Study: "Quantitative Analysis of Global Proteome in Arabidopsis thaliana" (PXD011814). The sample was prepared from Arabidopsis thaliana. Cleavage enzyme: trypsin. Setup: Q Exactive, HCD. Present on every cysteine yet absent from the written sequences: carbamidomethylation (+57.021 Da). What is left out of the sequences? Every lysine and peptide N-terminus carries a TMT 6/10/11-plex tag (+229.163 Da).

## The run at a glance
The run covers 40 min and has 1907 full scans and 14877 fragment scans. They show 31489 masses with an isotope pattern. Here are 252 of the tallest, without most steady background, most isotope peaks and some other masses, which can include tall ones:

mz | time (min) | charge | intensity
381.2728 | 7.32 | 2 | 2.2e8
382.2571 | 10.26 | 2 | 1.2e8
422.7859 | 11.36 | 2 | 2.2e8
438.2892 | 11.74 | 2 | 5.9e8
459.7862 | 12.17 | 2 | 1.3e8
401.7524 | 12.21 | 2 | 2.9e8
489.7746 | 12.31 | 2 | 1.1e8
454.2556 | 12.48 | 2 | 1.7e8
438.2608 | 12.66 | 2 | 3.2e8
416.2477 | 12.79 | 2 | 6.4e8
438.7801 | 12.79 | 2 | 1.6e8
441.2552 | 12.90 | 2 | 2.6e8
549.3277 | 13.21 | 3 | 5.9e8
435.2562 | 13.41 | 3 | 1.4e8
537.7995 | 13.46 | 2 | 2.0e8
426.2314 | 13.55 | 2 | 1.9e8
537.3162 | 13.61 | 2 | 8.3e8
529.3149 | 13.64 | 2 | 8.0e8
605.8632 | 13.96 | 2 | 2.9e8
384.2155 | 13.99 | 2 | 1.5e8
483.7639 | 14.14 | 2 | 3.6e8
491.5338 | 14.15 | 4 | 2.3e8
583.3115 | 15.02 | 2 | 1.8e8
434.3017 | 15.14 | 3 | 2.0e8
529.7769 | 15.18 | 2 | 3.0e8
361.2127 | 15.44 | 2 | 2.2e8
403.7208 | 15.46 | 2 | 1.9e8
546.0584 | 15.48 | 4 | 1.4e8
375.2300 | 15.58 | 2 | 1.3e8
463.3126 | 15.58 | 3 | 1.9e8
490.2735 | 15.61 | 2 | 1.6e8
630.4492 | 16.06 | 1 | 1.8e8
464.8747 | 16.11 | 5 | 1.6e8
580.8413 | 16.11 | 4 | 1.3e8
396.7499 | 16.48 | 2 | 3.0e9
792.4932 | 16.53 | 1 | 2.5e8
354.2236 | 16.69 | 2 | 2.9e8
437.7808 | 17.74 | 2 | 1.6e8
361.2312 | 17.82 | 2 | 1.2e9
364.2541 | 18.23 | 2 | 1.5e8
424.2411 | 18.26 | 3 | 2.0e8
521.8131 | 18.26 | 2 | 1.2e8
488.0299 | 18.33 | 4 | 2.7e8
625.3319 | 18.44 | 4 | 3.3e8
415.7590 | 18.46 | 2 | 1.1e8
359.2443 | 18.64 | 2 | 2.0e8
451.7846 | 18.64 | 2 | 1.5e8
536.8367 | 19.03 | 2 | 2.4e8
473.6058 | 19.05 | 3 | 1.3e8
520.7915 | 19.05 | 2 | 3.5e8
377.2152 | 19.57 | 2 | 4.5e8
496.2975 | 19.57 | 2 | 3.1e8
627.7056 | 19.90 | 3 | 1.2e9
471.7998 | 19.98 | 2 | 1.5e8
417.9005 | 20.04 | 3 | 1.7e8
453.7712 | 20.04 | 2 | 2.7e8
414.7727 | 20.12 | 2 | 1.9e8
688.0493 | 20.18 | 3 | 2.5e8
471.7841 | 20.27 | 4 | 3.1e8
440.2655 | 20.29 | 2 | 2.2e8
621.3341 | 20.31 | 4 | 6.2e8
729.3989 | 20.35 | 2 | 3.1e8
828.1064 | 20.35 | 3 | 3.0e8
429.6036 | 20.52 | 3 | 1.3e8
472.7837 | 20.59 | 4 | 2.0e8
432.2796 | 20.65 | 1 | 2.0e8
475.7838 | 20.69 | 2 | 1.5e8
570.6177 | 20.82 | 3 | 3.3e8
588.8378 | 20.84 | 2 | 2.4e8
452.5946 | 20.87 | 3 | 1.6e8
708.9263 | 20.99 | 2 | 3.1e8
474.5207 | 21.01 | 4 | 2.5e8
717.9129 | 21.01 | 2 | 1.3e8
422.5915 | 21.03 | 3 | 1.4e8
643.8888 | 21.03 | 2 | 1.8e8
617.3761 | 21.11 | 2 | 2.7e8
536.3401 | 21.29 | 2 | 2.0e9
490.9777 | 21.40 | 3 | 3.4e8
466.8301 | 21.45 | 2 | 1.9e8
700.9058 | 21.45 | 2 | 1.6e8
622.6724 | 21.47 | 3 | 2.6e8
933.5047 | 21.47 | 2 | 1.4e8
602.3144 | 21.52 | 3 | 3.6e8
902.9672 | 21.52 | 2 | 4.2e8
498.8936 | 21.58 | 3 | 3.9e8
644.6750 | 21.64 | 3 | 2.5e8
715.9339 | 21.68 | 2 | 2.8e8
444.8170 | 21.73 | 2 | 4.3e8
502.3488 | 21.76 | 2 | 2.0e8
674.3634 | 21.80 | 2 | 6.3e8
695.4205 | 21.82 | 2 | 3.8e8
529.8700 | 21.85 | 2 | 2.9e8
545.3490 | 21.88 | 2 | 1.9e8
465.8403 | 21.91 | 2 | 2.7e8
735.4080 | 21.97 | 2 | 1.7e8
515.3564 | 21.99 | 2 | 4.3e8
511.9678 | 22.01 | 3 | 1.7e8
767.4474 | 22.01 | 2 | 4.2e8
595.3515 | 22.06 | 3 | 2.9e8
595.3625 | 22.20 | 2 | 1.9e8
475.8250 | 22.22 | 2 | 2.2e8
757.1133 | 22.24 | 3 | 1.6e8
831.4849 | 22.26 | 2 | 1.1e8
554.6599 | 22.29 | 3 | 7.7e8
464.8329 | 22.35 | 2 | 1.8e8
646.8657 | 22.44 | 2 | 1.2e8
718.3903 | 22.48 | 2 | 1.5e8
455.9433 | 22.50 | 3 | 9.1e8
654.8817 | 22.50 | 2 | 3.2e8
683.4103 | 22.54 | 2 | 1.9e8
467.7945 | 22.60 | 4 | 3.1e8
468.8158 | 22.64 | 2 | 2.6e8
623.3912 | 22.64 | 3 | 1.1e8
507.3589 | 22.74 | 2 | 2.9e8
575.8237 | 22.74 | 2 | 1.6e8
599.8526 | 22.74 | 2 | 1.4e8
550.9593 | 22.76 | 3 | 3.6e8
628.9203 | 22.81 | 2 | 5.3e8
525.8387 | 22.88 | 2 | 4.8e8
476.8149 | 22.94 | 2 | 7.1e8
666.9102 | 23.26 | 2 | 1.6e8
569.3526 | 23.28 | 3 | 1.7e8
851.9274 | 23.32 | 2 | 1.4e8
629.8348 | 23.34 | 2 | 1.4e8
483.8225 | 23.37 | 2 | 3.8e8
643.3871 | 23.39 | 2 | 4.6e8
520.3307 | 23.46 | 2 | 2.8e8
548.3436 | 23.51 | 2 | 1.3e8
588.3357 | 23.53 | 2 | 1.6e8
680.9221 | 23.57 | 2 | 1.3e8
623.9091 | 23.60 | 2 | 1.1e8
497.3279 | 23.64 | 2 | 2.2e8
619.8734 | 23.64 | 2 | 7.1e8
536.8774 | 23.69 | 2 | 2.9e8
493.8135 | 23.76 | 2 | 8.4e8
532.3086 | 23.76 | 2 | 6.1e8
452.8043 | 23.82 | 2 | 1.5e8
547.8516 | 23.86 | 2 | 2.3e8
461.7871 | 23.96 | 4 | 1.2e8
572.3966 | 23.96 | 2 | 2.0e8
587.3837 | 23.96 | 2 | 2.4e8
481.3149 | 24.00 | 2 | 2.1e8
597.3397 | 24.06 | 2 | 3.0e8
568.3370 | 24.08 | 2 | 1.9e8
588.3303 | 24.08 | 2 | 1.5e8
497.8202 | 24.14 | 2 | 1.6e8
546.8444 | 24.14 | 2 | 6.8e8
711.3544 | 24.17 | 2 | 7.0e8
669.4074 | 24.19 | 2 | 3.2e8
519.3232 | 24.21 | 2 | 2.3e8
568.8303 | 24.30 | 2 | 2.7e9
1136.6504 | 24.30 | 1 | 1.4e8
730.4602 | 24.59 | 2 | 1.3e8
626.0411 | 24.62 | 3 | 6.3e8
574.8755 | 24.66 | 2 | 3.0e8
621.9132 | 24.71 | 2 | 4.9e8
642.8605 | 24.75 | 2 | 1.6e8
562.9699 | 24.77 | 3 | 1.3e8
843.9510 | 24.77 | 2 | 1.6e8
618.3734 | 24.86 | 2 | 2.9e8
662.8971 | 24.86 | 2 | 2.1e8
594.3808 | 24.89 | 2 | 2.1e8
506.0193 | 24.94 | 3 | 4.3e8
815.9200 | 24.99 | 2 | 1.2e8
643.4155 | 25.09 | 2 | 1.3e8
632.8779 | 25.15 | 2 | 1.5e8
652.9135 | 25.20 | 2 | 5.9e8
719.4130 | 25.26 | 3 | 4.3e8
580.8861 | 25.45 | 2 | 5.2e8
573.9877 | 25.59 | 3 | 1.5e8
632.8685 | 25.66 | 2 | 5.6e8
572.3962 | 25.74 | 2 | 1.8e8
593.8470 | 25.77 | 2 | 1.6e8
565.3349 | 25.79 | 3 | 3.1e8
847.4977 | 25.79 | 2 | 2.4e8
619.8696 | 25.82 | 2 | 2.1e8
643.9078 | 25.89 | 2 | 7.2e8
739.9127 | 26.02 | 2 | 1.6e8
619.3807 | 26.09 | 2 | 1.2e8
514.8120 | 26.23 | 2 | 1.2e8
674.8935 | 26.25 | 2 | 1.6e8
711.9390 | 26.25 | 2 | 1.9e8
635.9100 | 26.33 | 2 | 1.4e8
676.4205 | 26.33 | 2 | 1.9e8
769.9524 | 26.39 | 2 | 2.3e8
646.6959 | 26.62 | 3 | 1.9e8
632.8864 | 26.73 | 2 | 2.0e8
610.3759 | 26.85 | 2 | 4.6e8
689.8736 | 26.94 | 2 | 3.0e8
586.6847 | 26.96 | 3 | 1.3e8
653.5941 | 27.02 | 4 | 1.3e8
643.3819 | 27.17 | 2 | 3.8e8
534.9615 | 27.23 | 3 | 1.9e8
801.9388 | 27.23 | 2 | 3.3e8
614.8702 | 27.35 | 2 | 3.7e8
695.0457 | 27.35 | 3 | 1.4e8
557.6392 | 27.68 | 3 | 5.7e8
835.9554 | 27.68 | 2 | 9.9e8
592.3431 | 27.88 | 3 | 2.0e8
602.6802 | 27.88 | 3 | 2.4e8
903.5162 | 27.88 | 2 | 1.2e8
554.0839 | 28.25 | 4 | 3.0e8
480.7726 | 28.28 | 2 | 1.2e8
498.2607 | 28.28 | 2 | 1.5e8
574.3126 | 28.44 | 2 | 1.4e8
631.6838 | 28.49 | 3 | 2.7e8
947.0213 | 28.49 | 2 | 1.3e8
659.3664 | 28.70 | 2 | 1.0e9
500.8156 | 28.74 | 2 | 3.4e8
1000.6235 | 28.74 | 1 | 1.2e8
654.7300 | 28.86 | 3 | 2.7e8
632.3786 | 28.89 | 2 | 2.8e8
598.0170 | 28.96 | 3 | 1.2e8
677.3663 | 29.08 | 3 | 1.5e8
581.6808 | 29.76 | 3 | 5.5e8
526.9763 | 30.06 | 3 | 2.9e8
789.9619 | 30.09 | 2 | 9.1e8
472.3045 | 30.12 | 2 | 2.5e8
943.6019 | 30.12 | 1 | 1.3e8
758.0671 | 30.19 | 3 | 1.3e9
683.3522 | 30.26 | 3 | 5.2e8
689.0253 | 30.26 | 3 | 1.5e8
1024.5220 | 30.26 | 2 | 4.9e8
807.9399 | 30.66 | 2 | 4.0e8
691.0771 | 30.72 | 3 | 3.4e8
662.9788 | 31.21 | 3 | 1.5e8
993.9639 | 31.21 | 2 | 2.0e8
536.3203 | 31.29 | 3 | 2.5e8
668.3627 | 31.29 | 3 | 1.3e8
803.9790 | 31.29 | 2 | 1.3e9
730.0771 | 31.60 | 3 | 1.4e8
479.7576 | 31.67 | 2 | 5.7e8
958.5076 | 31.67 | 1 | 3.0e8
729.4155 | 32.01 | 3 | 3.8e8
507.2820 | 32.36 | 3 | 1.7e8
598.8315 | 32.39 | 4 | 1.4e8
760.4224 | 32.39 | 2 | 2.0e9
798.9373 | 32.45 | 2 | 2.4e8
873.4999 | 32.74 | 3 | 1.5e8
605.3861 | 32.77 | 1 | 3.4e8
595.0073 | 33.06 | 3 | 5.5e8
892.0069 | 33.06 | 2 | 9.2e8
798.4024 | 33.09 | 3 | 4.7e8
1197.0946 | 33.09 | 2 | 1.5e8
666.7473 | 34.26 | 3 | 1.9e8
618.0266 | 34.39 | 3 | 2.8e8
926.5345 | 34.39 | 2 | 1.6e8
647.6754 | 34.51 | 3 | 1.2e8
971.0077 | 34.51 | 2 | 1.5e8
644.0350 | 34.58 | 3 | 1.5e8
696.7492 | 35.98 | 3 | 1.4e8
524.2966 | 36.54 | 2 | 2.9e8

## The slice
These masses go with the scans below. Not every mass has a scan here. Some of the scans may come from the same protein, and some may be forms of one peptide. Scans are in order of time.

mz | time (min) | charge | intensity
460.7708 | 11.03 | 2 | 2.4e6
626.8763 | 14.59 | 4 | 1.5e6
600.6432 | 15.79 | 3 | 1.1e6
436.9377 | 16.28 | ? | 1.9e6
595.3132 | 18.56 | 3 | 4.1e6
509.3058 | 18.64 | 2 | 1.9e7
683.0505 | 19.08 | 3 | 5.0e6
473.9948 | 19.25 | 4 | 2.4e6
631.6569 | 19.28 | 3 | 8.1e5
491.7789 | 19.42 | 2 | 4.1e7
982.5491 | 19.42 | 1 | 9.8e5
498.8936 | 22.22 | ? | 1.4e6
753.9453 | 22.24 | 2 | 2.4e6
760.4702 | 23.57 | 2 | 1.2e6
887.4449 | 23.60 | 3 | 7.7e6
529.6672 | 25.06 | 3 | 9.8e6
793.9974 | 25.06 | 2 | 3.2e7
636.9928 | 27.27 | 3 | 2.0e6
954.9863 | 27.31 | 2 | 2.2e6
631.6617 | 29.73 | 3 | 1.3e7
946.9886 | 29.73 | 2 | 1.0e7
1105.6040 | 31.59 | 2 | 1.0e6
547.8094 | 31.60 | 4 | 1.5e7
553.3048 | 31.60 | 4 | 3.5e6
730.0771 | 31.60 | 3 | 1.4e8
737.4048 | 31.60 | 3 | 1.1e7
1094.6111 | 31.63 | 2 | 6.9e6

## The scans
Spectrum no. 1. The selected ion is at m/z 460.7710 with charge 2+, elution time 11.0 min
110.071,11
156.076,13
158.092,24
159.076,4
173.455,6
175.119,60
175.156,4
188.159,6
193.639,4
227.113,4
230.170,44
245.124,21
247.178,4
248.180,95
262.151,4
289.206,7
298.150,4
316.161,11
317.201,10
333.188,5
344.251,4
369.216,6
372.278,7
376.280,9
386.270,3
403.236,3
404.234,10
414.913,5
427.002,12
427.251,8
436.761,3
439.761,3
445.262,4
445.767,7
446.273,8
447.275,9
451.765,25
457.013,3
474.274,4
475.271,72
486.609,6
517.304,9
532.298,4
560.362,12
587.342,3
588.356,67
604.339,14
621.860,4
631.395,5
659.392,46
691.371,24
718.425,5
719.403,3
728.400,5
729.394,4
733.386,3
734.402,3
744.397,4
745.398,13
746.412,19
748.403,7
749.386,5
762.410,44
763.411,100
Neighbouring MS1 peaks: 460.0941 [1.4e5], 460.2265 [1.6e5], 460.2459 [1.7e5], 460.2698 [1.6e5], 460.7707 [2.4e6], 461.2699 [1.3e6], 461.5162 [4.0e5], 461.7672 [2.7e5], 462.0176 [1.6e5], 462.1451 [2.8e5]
Sequence: SSAIASR
Certainty: fairly high
From: Villin-4 (VLN4, O65570)
Interpreted peaks: 158.09 y1-NH3, 159.08 int SA, 175.12 y1, 230.17 cleaved tag, 245.12 y2-NH3, 262.15 y2, 289.21 a1, 316.16 y3-NH3, 317.20 b1, 333.19 y3, 404.23 b2, 446.27 y4, 447.28 a3, 451.77 parent-H2O^2, 475.27 b3, 517.30 y5, 560.36 a4, 588.36 b4, 604.34 y6, 631.40 a5, 659.39 b5

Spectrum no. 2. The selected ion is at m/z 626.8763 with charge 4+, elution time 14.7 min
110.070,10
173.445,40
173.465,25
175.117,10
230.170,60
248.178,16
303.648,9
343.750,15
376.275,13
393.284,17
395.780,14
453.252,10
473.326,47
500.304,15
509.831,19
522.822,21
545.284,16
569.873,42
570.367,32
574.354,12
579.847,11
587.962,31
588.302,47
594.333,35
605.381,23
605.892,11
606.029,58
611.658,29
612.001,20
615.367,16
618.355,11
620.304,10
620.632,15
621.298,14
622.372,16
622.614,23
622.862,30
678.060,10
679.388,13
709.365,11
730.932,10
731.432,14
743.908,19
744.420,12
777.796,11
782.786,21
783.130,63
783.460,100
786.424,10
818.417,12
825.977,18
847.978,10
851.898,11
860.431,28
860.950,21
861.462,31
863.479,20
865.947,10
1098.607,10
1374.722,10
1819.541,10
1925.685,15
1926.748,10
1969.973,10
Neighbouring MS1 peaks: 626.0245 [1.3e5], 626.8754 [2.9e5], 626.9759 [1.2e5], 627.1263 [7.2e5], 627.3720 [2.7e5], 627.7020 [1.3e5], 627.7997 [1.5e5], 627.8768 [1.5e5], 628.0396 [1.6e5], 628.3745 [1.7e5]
Sequence: KVVGSDNAQESTKPK
Certainty: high
From: Sister chromatid cohesion protein PDS5 homolog C (PDS5C, Q8GUP3)
Interpreted peaks: 230.17 cleaved tag, 343.75 b2^2, 376.28 y1, 393.28 b3^2, 473.33 y2, 509.83 y5^2, 522.82 b6^2, 574.35 y6^2, 579.85 b7^2, 615.37 b8^2, 622.37 parent-H2O^4, 622.61 parent-NH3^4, 622.86 parent-NH3^4 iso1, 678.06 b13^3, 679.39 b9^2, 730.93 y9^2, 731.43 y9^2 iso1, 743.91 b10^2

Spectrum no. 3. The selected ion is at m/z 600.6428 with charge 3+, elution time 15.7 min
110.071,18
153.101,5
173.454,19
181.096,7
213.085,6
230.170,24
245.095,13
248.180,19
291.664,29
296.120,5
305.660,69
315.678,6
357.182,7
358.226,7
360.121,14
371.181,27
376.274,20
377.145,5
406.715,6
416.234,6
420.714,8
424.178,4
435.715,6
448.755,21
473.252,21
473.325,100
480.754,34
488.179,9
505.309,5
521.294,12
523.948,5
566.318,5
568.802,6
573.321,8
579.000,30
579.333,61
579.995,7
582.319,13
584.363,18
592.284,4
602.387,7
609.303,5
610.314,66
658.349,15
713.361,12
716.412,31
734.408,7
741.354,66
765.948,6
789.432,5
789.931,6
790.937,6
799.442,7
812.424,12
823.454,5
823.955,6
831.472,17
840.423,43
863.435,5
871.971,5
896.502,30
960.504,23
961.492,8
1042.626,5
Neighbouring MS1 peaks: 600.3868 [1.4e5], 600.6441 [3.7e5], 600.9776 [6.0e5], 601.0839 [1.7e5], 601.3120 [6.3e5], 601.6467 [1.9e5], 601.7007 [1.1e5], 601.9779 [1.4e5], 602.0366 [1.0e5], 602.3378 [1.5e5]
Sequence: DAGHMVPM[Oxidation]DQPK
Certainty: high
From: Serine carboxypeptidase-like 49 (SCPL49, P32826) (or a close relative)
Interpreted peaks: 110.07 Imm-H, 230.17 cleaved tag, 245.10 int PM[Oxidation], 305.66 b4^2, 360.12 int PM[Oxidation]D, 371.18 b5^2, 376.27 y1, 416.23 b2, 420.71 b6^2, 448.76 y6-CH4SO^2, 473.25 b3, 473.33 y2, 480.75 y6^2, 488.18 int PM[Oxidation]DQ, 582.32 a4, 584.36 y3-NH3, 610.31 b4, 713.36 a5, 716.41 y4, 741.35 b5, 812.42 a6, 840.42 b6, 896.50 y6-CH4SO, 960.50 y6

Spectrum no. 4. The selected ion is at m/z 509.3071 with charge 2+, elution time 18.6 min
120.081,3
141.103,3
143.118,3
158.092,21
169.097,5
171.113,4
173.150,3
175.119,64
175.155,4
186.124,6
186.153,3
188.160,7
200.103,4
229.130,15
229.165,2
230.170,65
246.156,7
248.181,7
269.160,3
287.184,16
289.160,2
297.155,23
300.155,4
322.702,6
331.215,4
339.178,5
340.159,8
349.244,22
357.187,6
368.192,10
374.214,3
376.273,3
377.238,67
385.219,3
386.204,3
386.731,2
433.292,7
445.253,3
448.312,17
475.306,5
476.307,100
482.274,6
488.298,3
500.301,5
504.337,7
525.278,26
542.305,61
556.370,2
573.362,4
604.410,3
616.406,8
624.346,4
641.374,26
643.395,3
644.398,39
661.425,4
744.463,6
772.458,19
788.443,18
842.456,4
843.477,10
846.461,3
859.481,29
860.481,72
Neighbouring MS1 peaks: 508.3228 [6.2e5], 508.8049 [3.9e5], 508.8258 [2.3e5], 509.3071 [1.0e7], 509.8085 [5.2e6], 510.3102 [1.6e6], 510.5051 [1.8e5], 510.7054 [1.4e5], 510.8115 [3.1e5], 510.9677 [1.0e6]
Sequence: FVPAQAR
Certainty: high
From: Villin-4 (VLN4, O65570) (or a close relative)
Interpreted peaks: 120.08 Imm-F, 141.10 int PA-CO, 158.09 y1-NH3, 169.10 int PA, 175.12 y1, 200.10 int AQ, 229.13 y2-NH3, 230.17 cleaved tag, 246.16 y2, 297.16 int PAQ, 349.24 a1, 357.19 y3-NH3, 368.19 int PAQA, 374.21 y3, 377.24 b1, 445.25 y4, 448.31 a2, 476.31 b2, 500.30 parent-H2O^2, 525.28 y5-NH3, 542.31 y5, 573.36 b3, 616.41 a4, 624.35 y6-NH3, 641.37 y6, 644.40 b4, 744.46 a5, 772.46 b5

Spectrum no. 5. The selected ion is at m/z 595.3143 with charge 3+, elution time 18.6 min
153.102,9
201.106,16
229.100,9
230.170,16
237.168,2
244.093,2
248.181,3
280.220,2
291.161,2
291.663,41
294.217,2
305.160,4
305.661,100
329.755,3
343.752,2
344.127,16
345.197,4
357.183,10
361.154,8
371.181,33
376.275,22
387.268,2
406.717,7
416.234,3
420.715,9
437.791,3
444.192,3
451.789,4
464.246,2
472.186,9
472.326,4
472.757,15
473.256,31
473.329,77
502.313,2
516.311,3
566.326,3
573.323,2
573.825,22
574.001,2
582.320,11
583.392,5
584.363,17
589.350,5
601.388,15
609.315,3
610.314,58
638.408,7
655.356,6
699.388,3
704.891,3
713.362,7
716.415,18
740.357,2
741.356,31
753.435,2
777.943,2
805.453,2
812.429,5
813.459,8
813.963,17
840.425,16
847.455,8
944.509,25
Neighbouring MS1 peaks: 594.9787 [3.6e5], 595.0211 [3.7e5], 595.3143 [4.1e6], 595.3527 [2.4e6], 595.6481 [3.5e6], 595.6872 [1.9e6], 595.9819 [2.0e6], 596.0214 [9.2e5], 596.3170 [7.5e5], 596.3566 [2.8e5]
Compared with scan 3, the neutral mass is about 15.99 Da lighter. Shared peaks include scan 3's b4^2, b5, b5^2, b6, b6^2, y1, y2 and y4. Moved by the same mass, divided by the ion's charge: that scan's y6 to 944.51, y6^2 to 472.76.
Sequence: DAGHMVPMDQPK
Certainty: high
From: Serine carboxypeptidase-like 49 (SCPL49, P32826) (or a close relative)
Interpreted peaks: 201.11 int PM-CO, 229.10 int PM, 230.17 cleaved tag, 237.17 y2^2, 244.09 int DQ, 305.66 b4^2, 344.13 int PMD, 345.20 b1, 371.18 b5^2, 376.28 y1, 416.23 b2, 420.72 b6^2, 464.25 y6-NH3^2, 472.19 int PMDQ, 472.76 y6^2, 473.26 b3, 473.33 y2, 582.32 a4, 584.36 y3-NH3, 601.39 y3, 610.31 b4, 699.39 y4-NH3, 713.36 a5, 716.42 y4, 741.36 b5, 812.43 a6, 840.43 b6, 847.46 y5, 944.51 y6

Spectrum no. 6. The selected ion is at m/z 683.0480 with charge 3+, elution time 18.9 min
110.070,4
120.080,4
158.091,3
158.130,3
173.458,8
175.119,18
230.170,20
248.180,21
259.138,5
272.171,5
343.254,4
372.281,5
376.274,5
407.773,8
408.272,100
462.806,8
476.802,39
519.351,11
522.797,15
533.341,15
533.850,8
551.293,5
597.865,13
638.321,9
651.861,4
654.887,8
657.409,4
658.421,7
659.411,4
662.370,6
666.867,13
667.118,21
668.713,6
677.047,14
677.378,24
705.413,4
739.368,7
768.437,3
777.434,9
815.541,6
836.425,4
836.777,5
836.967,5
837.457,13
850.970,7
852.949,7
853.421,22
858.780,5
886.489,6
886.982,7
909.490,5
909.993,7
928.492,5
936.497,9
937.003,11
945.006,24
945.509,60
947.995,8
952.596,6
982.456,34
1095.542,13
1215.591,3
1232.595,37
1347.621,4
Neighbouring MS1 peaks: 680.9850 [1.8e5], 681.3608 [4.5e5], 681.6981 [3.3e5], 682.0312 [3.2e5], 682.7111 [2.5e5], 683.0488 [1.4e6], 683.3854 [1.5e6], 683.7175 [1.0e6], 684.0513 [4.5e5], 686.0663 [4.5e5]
Sequence: LKDHIENTSGFATR
Certainty: high
From: DEAD-box ATP-dependent RNA helicase 26 (RH26, Q9FNM7)
Interpreted peaks: 110.07 Imm-H, 120.08 Imm-F, 158.09 y1-NH3, 175.12 y1, 230.17 cleaved tag, 259.14 y2-NH3, 343.25 b1, 408.27 b3^2, 476.80 b4^2, 533.34 b5^2, 551.29 y5, 597.87 b6^2, 638.32 y6, 654.89 b7^2, 677.05 parent-H2O^3, 677.38 parent-NH3^3, 705.41 b8^2, 739.37 y7, 768.44 b10-H2O^2, 777.43 b10^2, 815.54 b3, 850.97 b11^2, 852.95 y13^2, 853.42 y8, 886.49 b12^2, 928.49 b13-NH3^2, 937.00 b13^2, 952.60 b4, 982.46 y9, 1095.54 y10, 1232.60 y11, 1347.62 y12

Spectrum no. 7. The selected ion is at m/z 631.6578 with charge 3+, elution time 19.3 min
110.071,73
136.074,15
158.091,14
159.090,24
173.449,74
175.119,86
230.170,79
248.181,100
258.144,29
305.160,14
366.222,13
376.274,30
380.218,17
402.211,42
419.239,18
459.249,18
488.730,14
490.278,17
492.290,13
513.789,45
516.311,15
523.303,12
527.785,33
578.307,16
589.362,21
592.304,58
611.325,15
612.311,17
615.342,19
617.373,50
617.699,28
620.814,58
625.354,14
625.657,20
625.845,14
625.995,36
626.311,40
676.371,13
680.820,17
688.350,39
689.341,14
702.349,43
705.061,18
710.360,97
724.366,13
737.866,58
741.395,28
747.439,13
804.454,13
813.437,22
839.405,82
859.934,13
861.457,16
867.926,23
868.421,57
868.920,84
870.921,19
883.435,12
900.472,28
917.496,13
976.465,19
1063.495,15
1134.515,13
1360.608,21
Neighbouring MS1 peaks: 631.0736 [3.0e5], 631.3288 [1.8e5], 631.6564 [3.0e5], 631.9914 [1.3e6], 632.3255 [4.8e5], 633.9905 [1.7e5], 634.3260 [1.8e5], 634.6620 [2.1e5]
Sequence: FRPEASHEGYAPFR
Certainty: high
From: Protein ESSENTIAL FOR POTEXVIRUS ACCUMULATION 1 (EXA1, Q9FMM3)
Interpreted peaks: 110.07 Imm-H, 136.07 Imm-Y, 158.09 y1-NH3, 175.12 y1, 230.17 cleaved tag, 305.16 y2-NH3, 380.22 b4^2, 402.21 y3-NH3, 419.24 y3, 459.25 b6^2, 488.73 y8^2, 490.28 y4, 516.31 b2-NH3, 527.79 b7^2, 592.30 b8^2, 612.31 b9-NH3^2, 620.81 b9^2, 625.66 parent-H2O^3, 626.00 parent-H2O^3 iso1, 680.82 y12^2, 702.35 b10^2, 710.36 y6, 737.87 b11^2, 813.44 b5-NH3, 839.41 y7, 859.93 b13^2, 900.47 b6-NH3, 917.50 b6, 976.47 y8, 1063.50 y9, 1134.52 y10, 1360.61 y12

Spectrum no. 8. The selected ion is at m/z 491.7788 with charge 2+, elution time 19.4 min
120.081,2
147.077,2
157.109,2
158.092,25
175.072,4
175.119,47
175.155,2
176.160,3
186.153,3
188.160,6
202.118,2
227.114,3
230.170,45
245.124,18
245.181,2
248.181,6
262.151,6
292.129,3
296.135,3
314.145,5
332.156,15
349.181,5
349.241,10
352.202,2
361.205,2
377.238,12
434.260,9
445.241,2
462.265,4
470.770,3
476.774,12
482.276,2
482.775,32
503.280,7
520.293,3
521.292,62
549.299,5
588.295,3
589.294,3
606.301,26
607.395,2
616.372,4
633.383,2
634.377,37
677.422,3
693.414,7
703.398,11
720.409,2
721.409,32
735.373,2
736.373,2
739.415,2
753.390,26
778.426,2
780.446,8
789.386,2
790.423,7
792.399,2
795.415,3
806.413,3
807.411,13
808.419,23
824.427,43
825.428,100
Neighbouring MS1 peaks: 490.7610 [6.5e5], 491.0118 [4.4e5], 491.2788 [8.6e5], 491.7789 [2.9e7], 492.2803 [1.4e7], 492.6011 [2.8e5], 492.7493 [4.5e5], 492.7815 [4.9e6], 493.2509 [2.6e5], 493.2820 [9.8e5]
Sequence: FGSISSR
Certainty: high
From: hypothetical protein (AT9943_LOCUS19267, A0A7G2FEX7)
Interpreted peaks: 120.08 Imm-F, 147.08 int SS-CO, 157.11 y1-H2O, 158.09 y1-NH3, 175.07 int SS, 175.12 y1, 230.17 cleaved tag, 245.12 y2-NH3, 262.15 y2, 332.16 y3-NH3, 349.18 y3, 349.24 a1, 377.24 b1, 434.26 b2, 445.24 y4-NH3, 462.27 y4, 482.78 parent-H2O^2, 503.28 b3-H2O, 521.29 b3, 549.30 y5, 589.29 y6-NH3, 634.38 b4, 693.41 a5, 703.40 b5-H2O, 721.41 b5, 790.42 b6-H2O

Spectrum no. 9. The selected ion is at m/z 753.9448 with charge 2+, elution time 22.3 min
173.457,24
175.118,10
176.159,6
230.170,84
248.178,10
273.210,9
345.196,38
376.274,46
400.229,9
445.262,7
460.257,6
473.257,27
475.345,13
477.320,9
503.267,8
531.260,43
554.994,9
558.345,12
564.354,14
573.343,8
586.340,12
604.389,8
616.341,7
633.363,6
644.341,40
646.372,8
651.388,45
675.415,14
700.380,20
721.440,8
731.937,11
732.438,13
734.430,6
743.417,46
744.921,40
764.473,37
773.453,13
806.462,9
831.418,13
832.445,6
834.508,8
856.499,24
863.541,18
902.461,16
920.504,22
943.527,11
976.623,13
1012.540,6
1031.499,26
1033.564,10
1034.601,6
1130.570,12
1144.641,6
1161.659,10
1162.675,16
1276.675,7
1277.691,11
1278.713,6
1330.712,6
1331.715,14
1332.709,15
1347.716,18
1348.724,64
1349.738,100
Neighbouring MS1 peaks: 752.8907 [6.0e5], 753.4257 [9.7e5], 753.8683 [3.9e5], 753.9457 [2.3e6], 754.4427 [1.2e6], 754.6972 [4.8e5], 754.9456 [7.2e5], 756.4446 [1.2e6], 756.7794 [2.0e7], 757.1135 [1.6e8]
Sequence: DGELVISSTK
Certainty: high
From: Prokaryotic-type class I peptide chain release factors domain-containing protein (AXX17_At1g56150, A0A178W3I9)
Interpreted peaks: 230.17 cleaved tag, 345.20 b1, 376.27 y1, 477.32 y2, 503.27 a3, 531.26 b3, 564.35 y3, 573.34 y9-NH3^2, 644.34 b4, 651.39 y4, 743.42 b5, 764.47 y5, 856.50 b6, 863.54 y6, 943.53 b7, 976.62 y7, 1012.54 b8-H2O, 1162.68 y9

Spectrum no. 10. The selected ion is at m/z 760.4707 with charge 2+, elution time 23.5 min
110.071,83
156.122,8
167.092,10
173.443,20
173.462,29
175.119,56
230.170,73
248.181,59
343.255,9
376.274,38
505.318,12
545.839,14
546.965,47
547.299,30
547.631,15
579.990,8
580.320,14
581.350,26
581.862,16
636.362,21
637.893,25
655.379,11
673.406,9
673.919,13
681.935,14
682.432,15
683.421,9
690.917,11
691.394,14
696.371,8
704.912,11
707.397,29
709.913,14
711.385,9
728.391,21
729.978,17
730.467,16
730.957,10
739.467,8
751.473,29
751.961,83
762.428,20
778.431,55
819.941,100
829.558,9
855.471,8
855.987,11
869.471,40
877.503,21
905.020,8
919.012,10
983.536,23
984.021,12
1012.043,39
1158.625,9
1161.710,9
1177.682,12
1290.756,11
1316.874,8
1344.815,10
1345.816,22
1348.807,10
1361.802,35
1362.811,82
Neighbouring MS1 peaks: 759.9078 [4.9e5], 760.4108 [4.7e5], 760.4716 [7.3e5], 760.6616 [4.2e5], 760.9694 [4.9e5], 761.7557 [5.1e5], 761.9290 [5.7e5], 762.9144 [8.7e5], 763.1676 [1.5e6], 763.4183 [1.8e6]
Sequence: LKEFNALAR
Certainty: low
From: Carboxyl-terminal-processing peptidase 1, chloroplastic (CTPA1, F4KHG6), if the peptide is right
Interpreted peaks: 175.12 y1, 230.17 cleaved tag, 343.26 b1, 545.84 b5^2, 581.35 b6^2, 637.89 b7^2, 673.41 b8^2, 691.39 y6, 751.47 parent-H2O^2, 751.96 parent-NH3^2, 829.56 b3, 1161.71 b6, 1177.68 y8, 1345.82 b8

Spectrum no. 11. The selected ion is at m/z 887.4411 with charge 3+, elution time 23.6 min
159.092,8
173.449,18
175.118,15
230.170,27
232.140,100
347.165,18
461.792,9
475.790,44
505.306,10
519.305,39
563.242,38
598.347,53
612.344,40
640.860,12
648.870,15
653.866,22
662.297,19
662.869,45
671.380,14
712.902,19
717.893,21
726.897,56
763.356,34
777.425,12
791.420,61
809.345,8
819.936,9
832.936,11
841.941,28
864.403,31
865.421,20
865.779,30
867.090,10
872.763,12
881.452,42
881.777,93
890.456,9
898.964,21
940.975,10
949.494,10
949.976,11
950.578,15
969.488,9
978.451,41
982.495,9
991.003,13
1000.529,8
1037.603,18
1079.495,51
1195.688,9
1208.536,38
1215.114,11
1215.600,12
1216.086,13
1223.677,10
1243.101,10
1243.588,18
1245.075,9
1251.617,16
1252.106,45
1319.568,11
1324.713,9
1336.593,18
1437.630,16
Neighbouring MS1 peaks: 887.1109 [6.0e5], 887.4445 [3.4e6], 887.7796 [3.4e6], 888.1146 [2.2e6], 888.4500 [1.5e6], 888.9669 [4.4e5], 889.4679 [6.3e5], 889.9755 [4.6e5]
Sequence: SKFESWTQETNTTVSEDGR
Certainty: high
From: Villin-4 (VLN4, O65570)
Interpreted peaks: 159.09 Imm-W, 175.12 y1, 230.17 cleaved tag, 232.14 y2, 347.17 y3, 475.79 b4^2, 519.31 b5^2, 563.24 y5, 612.34 b6^2, 653.87 b7-H2O^2, 662.87 b7^2, 717.89 b8-H2O^2, 726.90 b8^2, 763.36 y7, 791.42 b9^2, 832.94 b10-H2O^2, 841.94 b10^2, 864.40 y8, 881.78 parent-NH3^3, 890.46 b11-NH3^2, 898.96 b11^2, 940.98 b12-NH3^2, 949.49 b12^2, 950.58 b4, 978.45 y9, 991.00 b13-H2O^2, 1037.60 b5, 1079.50 y10, 1195.69 a6, 1208.54 y11, 1223.68 b6, 1319.57 y12-NH3, 1324.71 b7, 1336.59 y12, 1437.63 y13

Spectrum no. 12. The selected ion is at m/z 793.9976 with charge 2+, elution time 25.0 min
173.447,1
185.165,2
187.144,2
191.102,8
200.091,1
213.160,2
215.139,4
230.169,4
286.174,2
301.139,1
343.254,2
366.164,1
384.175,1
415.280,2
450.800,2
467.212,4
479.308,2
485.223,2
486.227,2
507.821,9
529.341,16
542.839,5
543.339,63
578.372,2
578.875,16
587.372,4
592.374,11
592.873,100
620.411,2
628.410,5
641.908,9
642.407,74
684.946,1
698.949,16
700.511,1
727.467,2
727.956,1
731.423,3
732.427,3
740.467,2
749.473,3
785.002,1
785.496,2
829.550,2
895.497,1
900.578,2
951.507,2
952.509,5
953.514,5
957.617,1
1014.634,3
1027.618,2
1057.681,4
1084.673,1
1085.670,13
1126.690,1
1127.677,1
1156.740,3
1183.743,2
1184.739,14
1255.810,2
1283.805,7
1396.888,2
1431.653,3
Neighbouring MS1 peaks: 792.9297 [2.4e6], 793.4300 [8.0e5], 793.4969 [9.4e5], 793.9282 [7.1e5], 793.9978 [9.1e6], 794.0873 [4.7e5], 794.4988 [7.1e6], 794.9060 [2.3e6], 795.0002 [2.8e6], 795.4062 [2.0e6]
Sequence: IKEAGGAVVLTA
Certainty: high
From: Large ribosomal subunit protein uL15y (RPL27AB, Q9LR33) (or a close relative)
Interpreted peaks: 185.17 int VL-CO, 187.14 int LT-CO, 191.10 y2, 213.16 int VL, 215.14 int LT, 230.17 cleaved tag, 286.17 y3-H2O, 343.25 b1, 507.82 b6^2, 543.34 b7^2, 592.87 b8^2, 642.41 b9^2, 698.95 b10^2, 700.51 b2, 740.47 b11-H2O^2, 749.47 b11^2, 829.55 b3, 957.62 b5, 1014.63 b6, 1057.68 a7, 1085.67 b7, 1156.74 a8, 1184.74 b8, 1255.81 a9, 1283.81 b9, 1396.89 b10

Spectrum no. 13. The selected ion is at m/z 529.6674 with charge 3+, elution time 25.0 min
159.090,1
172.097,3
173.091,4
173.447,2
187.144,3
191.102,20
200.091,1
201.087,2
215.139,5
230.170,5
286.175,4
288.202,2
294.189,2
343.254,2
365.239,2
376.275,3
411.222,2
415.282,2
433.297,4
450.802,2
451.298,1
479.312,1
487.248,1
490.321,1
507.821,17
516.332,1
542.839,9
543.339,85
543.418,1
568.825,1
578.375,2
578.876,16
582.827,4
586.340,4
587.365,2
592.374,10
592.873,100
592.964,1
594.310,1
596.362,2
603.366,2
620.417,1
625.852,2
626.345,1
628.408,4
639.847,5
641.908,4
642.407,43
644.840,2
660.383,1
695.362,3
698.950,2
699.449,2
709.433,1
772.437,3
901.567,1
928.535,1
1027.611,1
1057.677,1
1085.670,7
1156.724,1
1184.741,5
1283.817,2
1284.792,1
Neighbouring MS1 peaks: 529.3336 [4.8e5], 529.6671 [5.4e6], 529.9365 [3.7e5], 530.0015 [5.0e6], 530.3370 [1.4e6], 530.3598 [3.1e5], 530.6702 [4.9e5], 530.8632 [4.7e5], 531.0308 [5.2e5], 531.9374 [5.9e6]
Same neutral mass as scan 12, in a different charge state and at about the same time. Recurring here: that scan's b7, b7^2, b8, b8^2, b9, b9^2, b10^2 and y2.
Sequence: IKEAGGAVVLTA
Certainty: high
From: Large ribosomal subunit protein uL15y (RPL27AB, Q9LR33) (or a close relative)
Interpreted peaks: 173.09 y2-H2O, 187.14 int LT-CO, 191.10 y2, 201.09 int EA, 215.14 int LT, 230.17 cleaved tag, 286.18 y3-H2O, 343.25 b1, 415.28 b3^2, 450.80 b4^2, 479.31 b5^2, 507.82 b6^2, 543.34 b7^2, 592.87 b8^2, 642.41 b9^2, 698.95 b10^2, 699.45 b10^2 iso1, 1057.68 a7, 1085.67 b7, 1184.74 b8, 1283.82 b9

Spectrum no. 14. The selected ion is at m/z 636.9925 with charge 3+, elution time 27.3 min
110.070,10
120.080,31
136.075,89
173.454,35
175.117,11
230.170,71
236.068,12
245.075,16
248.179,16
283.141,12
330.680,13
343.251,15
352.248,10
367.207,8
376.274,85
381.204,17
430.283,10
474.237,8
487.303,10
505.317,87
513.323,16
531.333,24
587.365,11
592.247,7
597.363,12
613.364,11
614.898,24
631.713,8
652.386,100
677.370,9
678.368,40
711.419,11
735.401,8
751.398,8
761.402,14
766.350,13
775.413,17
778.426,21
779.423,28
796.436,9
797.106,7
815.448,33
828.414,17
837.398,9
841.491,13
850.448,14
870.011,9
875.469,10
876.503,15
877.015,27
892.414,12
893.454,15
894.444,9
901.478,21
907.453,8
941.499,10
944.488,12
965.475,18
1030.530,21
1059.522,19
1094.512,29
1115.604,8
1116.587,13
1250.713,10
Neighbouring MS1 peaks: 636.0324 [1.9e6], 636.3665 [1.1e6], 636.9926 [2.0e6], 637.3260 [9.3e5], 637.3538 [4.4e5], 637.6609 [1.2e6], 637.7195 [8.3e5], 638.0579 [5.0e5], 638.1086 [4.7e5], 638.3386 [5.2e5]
Sequence: LSTM[Oxidation]TADEYFEK
Certainty: high
From: ATP synthase subunit d, mitochondrial (At3g52300, Q9FT52)
Interpreted peaks: 120.08 Imm-F, 136.08 Imm-Y, 230.17 cleaved tag, 245.08 int DE, 343.25 b1, 376.27 y1, 430.28 b2, 487.30 y2-H2O, 505.32 y2, 513.32 b3-H2O, 531.33 b3, 652.39 y3, 678.37 b4, 761.40 b5-H2O, 779.42 b5, 815.45 y4, 850.45 b6, 901.48 b7-CH4SO, 944.49 y5, 965.48 b7, 1059.52 y6, 1094.51 b8

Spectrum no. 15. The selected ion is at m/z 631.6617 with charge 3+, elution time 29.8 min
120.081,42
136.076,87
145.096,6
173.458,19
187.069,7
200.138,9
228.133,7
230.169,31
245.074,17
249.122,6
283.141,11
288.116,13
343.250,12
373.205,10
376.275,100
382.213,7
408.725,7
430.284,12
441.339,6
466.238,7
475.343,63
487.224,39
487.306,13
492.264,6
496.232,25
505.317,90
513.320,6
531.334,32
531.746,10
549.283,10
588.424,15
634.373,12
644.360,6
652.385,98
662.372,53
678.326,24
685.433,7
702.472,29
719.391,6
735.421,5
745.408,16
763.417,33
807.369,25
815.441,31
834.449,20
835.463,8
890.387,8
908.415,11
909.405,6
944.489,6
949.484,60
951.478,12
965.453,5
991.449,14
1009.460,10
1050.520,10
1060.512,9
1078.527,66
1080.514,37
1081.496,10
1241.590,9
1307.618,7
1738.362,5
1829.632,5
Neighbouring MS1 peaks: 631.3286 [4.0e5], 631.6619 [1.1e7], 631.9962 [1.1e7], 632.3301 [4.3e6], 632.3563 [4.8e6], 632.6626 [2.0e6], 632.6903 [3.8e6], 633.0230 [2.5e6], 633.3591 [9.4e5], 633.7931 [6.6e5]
Compared with scan 14, this peptide measures about 15.99 Da lighter. Shared peaks include scan 14's b1, b2, b3, y1, y2, y3, y4 and y5. Moved by the same mass: scan 14's b4 to 662.37, b5 to 763.42, b6 to 834.45, b7 to 949.48, b8 to 1078.53.
Sequence: LSTMTADEYFEK
Certainty: high
From: ATP synthase subunit d, mitochondrial (At3g52300, Q9FT52)
Interpreted peaks: 120.08 Imm-F, 136.08 Imm-Y, 187.07 int AD, 230.17 cleaved tag, 245.07 int DE, 288.12 int TAD, 343.25 b1, 376.28 y1, 430.28 b2, 487.31 y2-H2O, 505.32 y2, 513.32 b3-H2O, 531.33 b3, 634.37 y3-H2O, 644.36 b4-H2O, 652.39 y3, 662.37 b4, 735.42 a5, 745.41 b5-H2O, 763.42 b5, 815.44 y4, 834.45 b6, 944.49 y5, 949.48 b7, 1060.51 b8-H2O, 1078.53 b8, 1241.59 b9
Another precursor seems to contribute: DFGEETTALNIVK (3+, m/z 632.36): 475.34 y2, 492.26 b2, 549.28 b3, 588.42 y3, 678.33 b4, 702.47 y4, 807.37 b5, 908.42 b6, 1009.46 b7

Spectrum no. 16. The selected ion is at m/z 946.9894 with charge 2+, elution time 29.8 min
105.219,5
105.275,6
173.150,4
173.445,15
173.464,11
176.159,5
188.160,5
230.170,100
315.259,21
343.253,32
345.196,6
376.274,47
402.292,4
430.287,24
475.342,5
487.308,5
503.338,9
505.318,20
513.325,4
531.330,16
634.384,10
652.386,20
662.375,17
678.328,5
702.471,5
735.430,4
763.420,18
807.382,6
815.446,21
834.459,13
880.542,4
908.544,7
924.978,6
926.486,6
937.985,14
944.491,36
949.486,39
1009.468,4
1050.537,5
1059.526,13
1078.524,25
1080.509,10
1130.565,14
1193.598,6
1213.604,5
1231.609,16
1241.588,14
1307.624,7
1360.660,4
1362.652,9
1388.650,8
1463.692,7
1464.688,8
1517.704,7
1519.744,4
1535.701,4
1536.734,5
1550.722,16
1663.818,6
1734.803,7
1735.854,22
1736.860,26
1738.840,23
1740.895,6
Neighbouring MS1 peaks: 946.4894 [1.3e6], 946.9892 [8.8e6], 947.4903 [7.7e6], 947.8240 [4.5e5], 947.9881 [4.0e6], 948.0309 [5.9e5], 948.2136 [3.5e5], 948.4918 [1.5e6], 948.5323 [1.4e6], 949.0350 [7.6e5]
The same neutral mass as scan 15, in a different charge state and at about the same time. Shared peaks include scan 15's b7, b8, b9, y1, y2, y3, y4 and y5.
Sequence: LSTMTADEYFEK
Certainty: high
From: ATP synthase subunit d, mitochondrial (At3g52300, Q9FT52)
Interpreted peaks: 230.17 cleaved tag, 315.26 a1, 343.25 b1, 376.27 y1, 402.29 a2, 430.29 b2, 487.31 y2-H2O, 503.34 a3, 505.32 y2, 513.33 b3-H2O, 531.33 b3, 634.38 y3-H2O, 652.39 y3, 662.38 b4, 735.43 a5, 763.42 b5, 815.45 y4, 834.46 b6, 926.49 y5-H2O, 937.99 parent-H2O^2, 944.49 y5, 949.49 b7, 1050.54 a8, 1059.53 y6, 1078.52 b8, 1130.57 y7, 1213.60 y8-H2O, 1231.61 y8, 1241.59 b9, 1360.66 a10, 1362.65 y9, 1388.65 b10, 1463.69 y10, 1464.69 y10 iso1, 1517.70 b11, 1550.72 y11

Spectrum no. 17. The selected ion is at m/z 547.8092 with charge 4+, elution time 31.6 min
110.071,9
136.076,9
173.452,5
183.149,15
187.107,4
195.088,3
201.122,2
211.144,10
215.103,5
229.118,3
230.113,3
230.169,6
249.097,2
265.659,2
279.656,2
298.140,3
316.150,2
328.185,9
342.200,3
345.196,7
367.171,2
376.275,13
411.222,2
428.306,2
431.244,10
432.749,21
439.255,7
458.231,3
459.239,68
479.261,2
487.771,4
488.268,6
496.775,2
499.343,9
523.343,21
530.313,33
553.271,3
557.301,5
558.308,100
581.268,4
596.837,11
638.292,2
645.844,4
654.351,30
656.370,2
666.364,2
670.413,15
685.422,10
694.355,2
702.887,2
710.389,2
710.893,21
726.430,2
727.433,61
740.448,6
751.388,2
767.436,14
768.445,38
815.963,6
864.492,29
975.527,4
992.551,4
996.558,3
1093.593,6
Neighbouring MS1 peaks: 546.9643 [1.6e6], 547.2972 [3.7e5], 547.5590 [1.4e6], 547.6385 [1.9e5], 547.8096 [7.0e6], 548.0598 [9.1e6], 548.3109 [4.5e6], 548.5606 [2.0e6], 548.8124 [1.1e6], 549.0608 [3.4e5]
Sequence: DNVPLIDVTQHGFFK
Certainty: high
From: Large ribosomal subunit protein uL15y (RPL27AB, Q9LR33) (or a close relative)
Interpreted peaks: 110.07 Imm-H, 183.15 int PL-CO, 187.11 int DV-CO, 195.09 int HG, 201.12 int VT, 211.14 int PL, 215.10 int DV, 229.12 int ID, 230.11 int TQ, 230.17 cleaved tag, 298.14 int DVT-H2O, 316.15 int DVT, 328.19 int IDV, 342.20 int LID, 345.20 b1, 367.17 int TQH, 376.28 y1, 431.24 a2, 432.75 y5^2, 439.26 int PLID, 459.24 b2, 488.27 y6-NH3^2, 496.78 y6^2, 523.34 y2, 530.31 a3, 558.31 b3, 596.84 y8^2, 654.35 y9^2, 670.41 y3, 710.89 y10^2, 727.43 y4, 740.45 a5, 751.39 b12-NH3^2, 767.44 y11^2, 768.45 b5, 815.96 y12^2, 864.49 y5, 975.53 y6-NH3, 992.55 y6, 996.56 b7, 1093.59 y7

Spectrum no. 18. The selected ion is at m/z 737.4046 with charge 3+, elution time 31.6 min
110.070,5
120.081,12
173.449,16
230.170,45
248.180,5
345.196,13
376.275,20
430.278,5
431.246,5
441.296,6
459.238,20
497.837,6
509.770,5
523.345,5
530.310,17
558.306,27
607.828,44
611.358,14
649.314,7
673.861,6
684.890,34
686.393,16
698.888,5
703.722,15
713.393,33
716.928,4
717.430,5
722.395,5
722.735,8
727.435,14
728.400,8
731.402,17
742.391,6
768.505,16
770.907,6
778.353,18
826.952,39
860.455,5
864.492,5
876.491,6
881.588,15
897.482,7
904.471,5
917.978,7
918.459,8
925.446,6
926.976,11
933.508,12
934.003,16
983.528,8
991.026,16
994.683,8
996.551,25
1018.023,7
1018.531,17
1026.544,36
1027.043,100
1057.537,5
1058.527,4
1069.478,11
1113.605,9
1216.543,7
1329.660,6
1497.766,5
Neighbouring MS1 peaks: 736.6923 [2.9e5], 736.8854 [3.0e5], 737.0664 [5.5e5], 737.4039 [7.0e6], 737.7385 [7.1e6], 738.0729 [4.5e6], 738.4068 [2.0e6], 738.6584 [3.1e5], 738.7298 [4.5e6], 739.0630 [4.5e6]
Against scan 17, the neutral mass is about 21.98 Da heavier. The peaks in common include scan 17's b1, b2, b3, y1, y2, y4 and y5. Moved by the same mass, divided by the ion's charge: that scan's b7 to 1018.53, y12^2 to 826.95.
Sequence: DNVPLIDVTQHGFFK plus a sodium ion in place of a proton (+21.982 Da), site not determined
Certainty: fairly high
From: Large ribosomal subunit protein uL15y (RPL27AB, Q9LR33) (or a close relative)
Interpreted peaks: 110.07 Imm-H, 120.08 Imm-F, 230.17 cleaved tag, 345.20 b1, 376.28 y1, 431.25 a2, 459.24 b2, 523.35 y2, 530.31 a3, 558.31 b3, 727.44 y4, 731.40 parent-H2O^3, 742.39 b11^2, 770.91 b12^2, 826.95 y12^2, 864.49 y5, 876.49 y13^2, 917.98 b14^2, 933.51 y14^2, 934.00 y14^2 iso1, 1018.53 b7, 1329.66 y9

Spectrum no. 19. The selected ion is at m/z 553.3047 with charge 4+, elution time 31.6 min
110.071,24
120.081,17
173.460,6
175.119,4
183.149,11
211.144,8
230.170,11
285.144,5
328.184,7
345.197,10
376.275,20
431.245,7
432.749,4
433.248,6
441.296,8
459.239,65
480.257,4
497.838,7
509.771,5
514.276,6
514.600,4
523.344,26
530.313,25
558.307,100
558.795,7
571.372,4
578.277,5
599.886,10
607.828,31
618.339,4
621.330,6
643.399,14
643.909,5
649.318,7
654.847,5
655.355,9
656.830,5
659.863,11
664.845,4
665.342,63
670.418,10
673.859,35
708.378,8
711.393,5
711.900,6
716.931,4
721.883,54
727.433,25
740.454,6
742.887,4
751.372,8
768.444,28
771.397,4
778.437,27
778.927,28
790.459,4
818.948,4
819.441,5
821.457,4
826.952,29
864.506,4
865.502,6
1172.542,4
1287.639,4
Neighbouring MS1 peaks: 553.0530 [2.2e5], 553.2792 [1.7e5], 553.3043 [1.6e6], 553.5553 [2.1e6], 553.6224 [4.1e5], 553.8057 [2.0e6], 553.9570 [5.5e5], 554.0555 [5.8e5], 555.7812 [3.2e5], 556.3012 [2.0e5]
Same neutral mass as scan 18, in a different charge state and at about the same time. Recurring here: that scan's b1, b2, b3, y1, y2, y4 and y12^2.
Sequence: DNVPLIDVTQHGFFK + a sodium ion in place of a proton (+21.982 Da) (site open)
Certainty: fairly high
From: Large ribosomal subunit protein uL15y (RPL27AB, Q9LR33) (or a close relative)
Interpreted peaks: 110.07 Imm-H, 120.08 Imm-F, 183.15 int PL-CO, 211.14 int PL, 230.17 cleaved tag, 345.20 b1, 376.28 y1, 431.25 a2, 432.75 y5^2, 459.24 b2, 523.34 y2, 530.31 a3, 558.31 b3, 655.36 b4, 656.83 y9-NH3^2, 665.34 y9^2, 670.42 y3, 721.88 y10^2, 727.43 y4, 740.45 a5, 768.44 b5, 826.95 y12^2

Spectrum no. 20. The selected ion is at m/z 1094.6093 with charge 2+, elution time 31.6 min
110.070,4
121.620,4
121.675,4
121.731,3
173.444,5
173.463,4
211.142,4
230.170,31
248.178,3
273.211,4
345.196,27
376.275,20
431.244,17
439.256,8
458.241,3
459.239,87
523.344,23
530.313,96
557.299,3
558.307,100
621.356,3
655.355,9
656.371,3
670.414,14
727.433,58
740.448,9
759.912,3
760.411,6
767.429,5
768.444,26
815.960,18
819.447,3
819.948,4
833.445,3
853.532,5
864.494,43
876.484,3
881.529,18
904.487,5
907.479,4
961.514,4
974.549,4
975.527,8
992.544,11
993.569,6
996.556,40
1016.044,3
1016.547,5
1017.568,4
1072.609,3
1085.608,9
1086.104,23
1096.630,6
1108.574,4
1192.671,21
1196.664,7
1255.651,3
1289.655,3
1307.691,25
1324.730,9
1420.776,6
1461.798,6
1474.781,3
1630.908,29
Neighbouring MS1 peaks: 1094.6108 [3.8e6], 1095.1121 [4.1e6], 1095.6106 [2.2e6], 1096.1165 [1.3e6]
Same neutral mass as scan 17, at another charge and at about the same time. Recurring here: scan 17's y1, y2, y3, y4, y5, y6, y11^2 and y12^2.
Sequence: DNVPLIDVTQHGFFK
Certainty: high
From: Large ribosomal subunit protein uL15y (RPL27AB, Q9LR33) (or a close relative)
Interpreted peaks: 110.07 Imm-H, 211.14 int PL, 230.17 cleaved tag, 345.20 b1, 376.28 y1, 431.24 a2, 439.26 int PLID, 459.24 b2, 523.34 y2, 530.31 a3, 558.31 b3, 655.36 b4, 670.41 y3, 727.43 y4, 740.45 a5, 759.91 b12^2, 760.41 b12^2 iso1, 767.43 y11^2, 768.44 b5, 815.96 y12^2, 833.45 b13^2, 853.53 a6, 864.49 y5, 881.53 b6, 975.53 y6-NH3, 992.54 y6, 996.56 b7, 1085.61 parent-H2O^2, 1086.10 parent-NH3^2, 1192.67 y8, 1196.66 b9, 1307.69 y9, 1324.73 b10, 1420.78 y10, 1461.80 b11, 1630.91 y12

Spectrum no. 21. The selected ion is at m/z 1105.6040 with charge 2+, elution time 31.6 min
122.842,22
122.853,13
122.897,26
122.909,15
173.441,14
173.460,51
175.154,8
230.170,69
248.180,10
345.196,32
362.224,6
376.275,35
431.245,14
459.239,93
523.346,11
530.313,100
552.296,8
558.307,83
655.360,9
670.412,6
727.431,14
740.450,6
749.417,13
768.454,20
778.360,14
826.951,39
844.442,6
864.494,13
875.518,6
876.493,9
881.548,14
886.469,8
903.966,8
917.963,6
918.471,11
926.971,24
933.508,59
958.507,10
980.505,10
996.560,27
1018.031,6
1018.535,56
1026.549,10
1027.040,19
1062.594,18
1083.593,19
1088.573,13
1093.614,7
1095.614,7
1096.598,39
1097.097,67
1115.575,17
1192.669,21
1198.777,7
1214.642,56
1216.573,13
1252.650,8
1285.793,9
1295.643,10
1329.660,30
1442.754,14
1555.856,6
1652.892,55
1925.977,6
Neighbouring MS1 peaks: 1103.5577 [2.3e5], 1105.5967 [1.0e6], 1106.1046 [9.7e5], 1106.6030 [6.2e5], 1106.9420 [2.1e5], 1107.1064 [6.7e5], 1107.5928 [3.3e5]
The same neutral mass and time as scan 18, whose b14^2, y2, y4, y5, y9, y12^2, y13^2 and y14^2 are here too. So this is probably the same peptide, though this scan can't settle it alone.
Sequence: unknown

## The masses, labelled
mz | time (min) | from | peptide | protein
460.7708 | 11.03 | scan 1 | SSAIASR | VLN4
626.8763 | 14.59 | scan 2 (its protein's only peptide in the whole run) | KVVGSDNAQESTKPK | PDS5C (rests on one peptide)
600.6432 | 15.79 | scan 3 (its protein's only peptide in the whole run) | DAGHMVPM[Oxidation]DQPK | SCPL49 (or a close relative) (rests on one peptide)
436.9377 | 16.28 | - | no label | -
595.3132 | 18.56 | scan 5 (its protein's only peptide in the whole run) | DAGHMVPMDQPK | SCPL49 (or a close relative) (rests on one peptide)
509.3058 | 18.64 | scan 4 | FVPAQAR | VLN4 (or a close relative)
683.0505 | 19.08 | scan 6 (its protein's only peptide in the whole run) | LKDHIENTSGFATR | RH26 (rests on one peptide)
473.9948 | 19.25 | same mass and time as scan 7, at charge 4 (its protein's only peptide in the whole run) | FRPEASHEGYAPFR | EXA1 (rests on one peptide)
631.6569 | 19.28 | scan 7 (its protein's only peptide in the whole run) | FRPEASHEGYAPFR | EXA1 (rests on one peptide)
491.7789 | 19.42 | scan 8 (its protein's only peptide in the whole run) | FGSISSR | hypothetical protein (A0A7G2FEX7) (rests on one peptide)
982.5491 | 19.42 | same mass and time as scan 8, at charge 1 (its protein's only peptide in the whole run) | FGSISSR | hypothetical protein (A0A7G2FEX7) (rests on one peptide)
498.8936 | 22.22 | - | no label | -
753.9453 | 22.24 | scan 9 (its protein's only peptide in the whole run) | DGELVISSTK | Prokaryotic-type class I peptide chain release factors domain-containing protein (A0A178W3I9) (rests on one peptide)
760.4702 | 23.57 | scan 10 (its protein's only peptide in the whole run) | LKEFNALAR (uncertain) | CTPA1, if the peptide is right (rests on one peptide)
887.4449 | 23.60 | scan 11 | SKFESWTQETNTTVSEDGR | VLN4
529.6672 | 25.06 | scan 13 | IKEAGGAVVLTA | RPL27AB (or a close relative)
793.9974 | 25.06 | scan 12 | IKEAGGAVVLTA | RPL27AB (or a close relative)
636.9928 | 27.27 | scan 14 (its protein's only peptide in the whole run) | LSTM[Oxidation]TADEYFEK | At3g52300 (rests on one peptide)
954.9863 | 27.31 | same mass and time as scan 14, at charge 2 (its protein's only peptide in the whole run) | LSTM[Oxidation]TADEYFEK | At3g52300 (rests on one peptide)
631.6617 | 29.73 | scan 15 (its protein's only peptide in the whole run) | LSTMTADEYFEK | At3g52300 (rests on one peptide)
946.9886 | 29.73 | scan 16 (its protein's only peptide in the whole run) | LSTMTADEYFEK | At3g52300 (rests on one peptide)
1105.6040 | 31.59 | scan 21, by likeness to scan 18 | DNVPLIDVTQHGFFK with a sodium ion in place of a proton (+21.982 Da) (unlocalised) | RPL27AB (or a close relative)
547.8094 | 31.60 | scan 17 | DNVPLIDVTQHGFFK | RPL27AB (or a close relative)
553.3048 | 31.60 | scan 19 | DNVPLIDVTQHGFFK and a sodium ion in place of a proton (+21.982 Da), position not fixed by the fragments | RPL27AB (or a close relative)
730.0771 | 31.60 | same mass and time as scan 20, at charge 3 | DNVPLIDVTQHGFFK | RPL27AB (or a close relative)
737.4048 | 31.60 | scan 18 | DNVPLIDVTQHGFFK + a sodium ion in place of a proton (+21.982 Da) (site open) | RPL27AB (or a close relative)
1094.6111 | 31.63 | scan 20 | DNVPLIDVTQHGFFK | RPL27AB (or a close relative)

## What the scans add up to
- Scans 1, 4 and 11: 3 peptides of Villin-4 (VLN4, O65570). These scans cover residues 339-357, 466-472 and 833-839 of its 974 residues. 1 of the peptides could also come from a close relative.
- Scans 12, 13, 17, 18, 19 and 20: 2 peptides of Large ribosomal subunit protein uL15y (RPL27AB, Q9LR33). These scans cover residues 93-107 and 135-146 of its 146 residues. Each could also come from a close relative.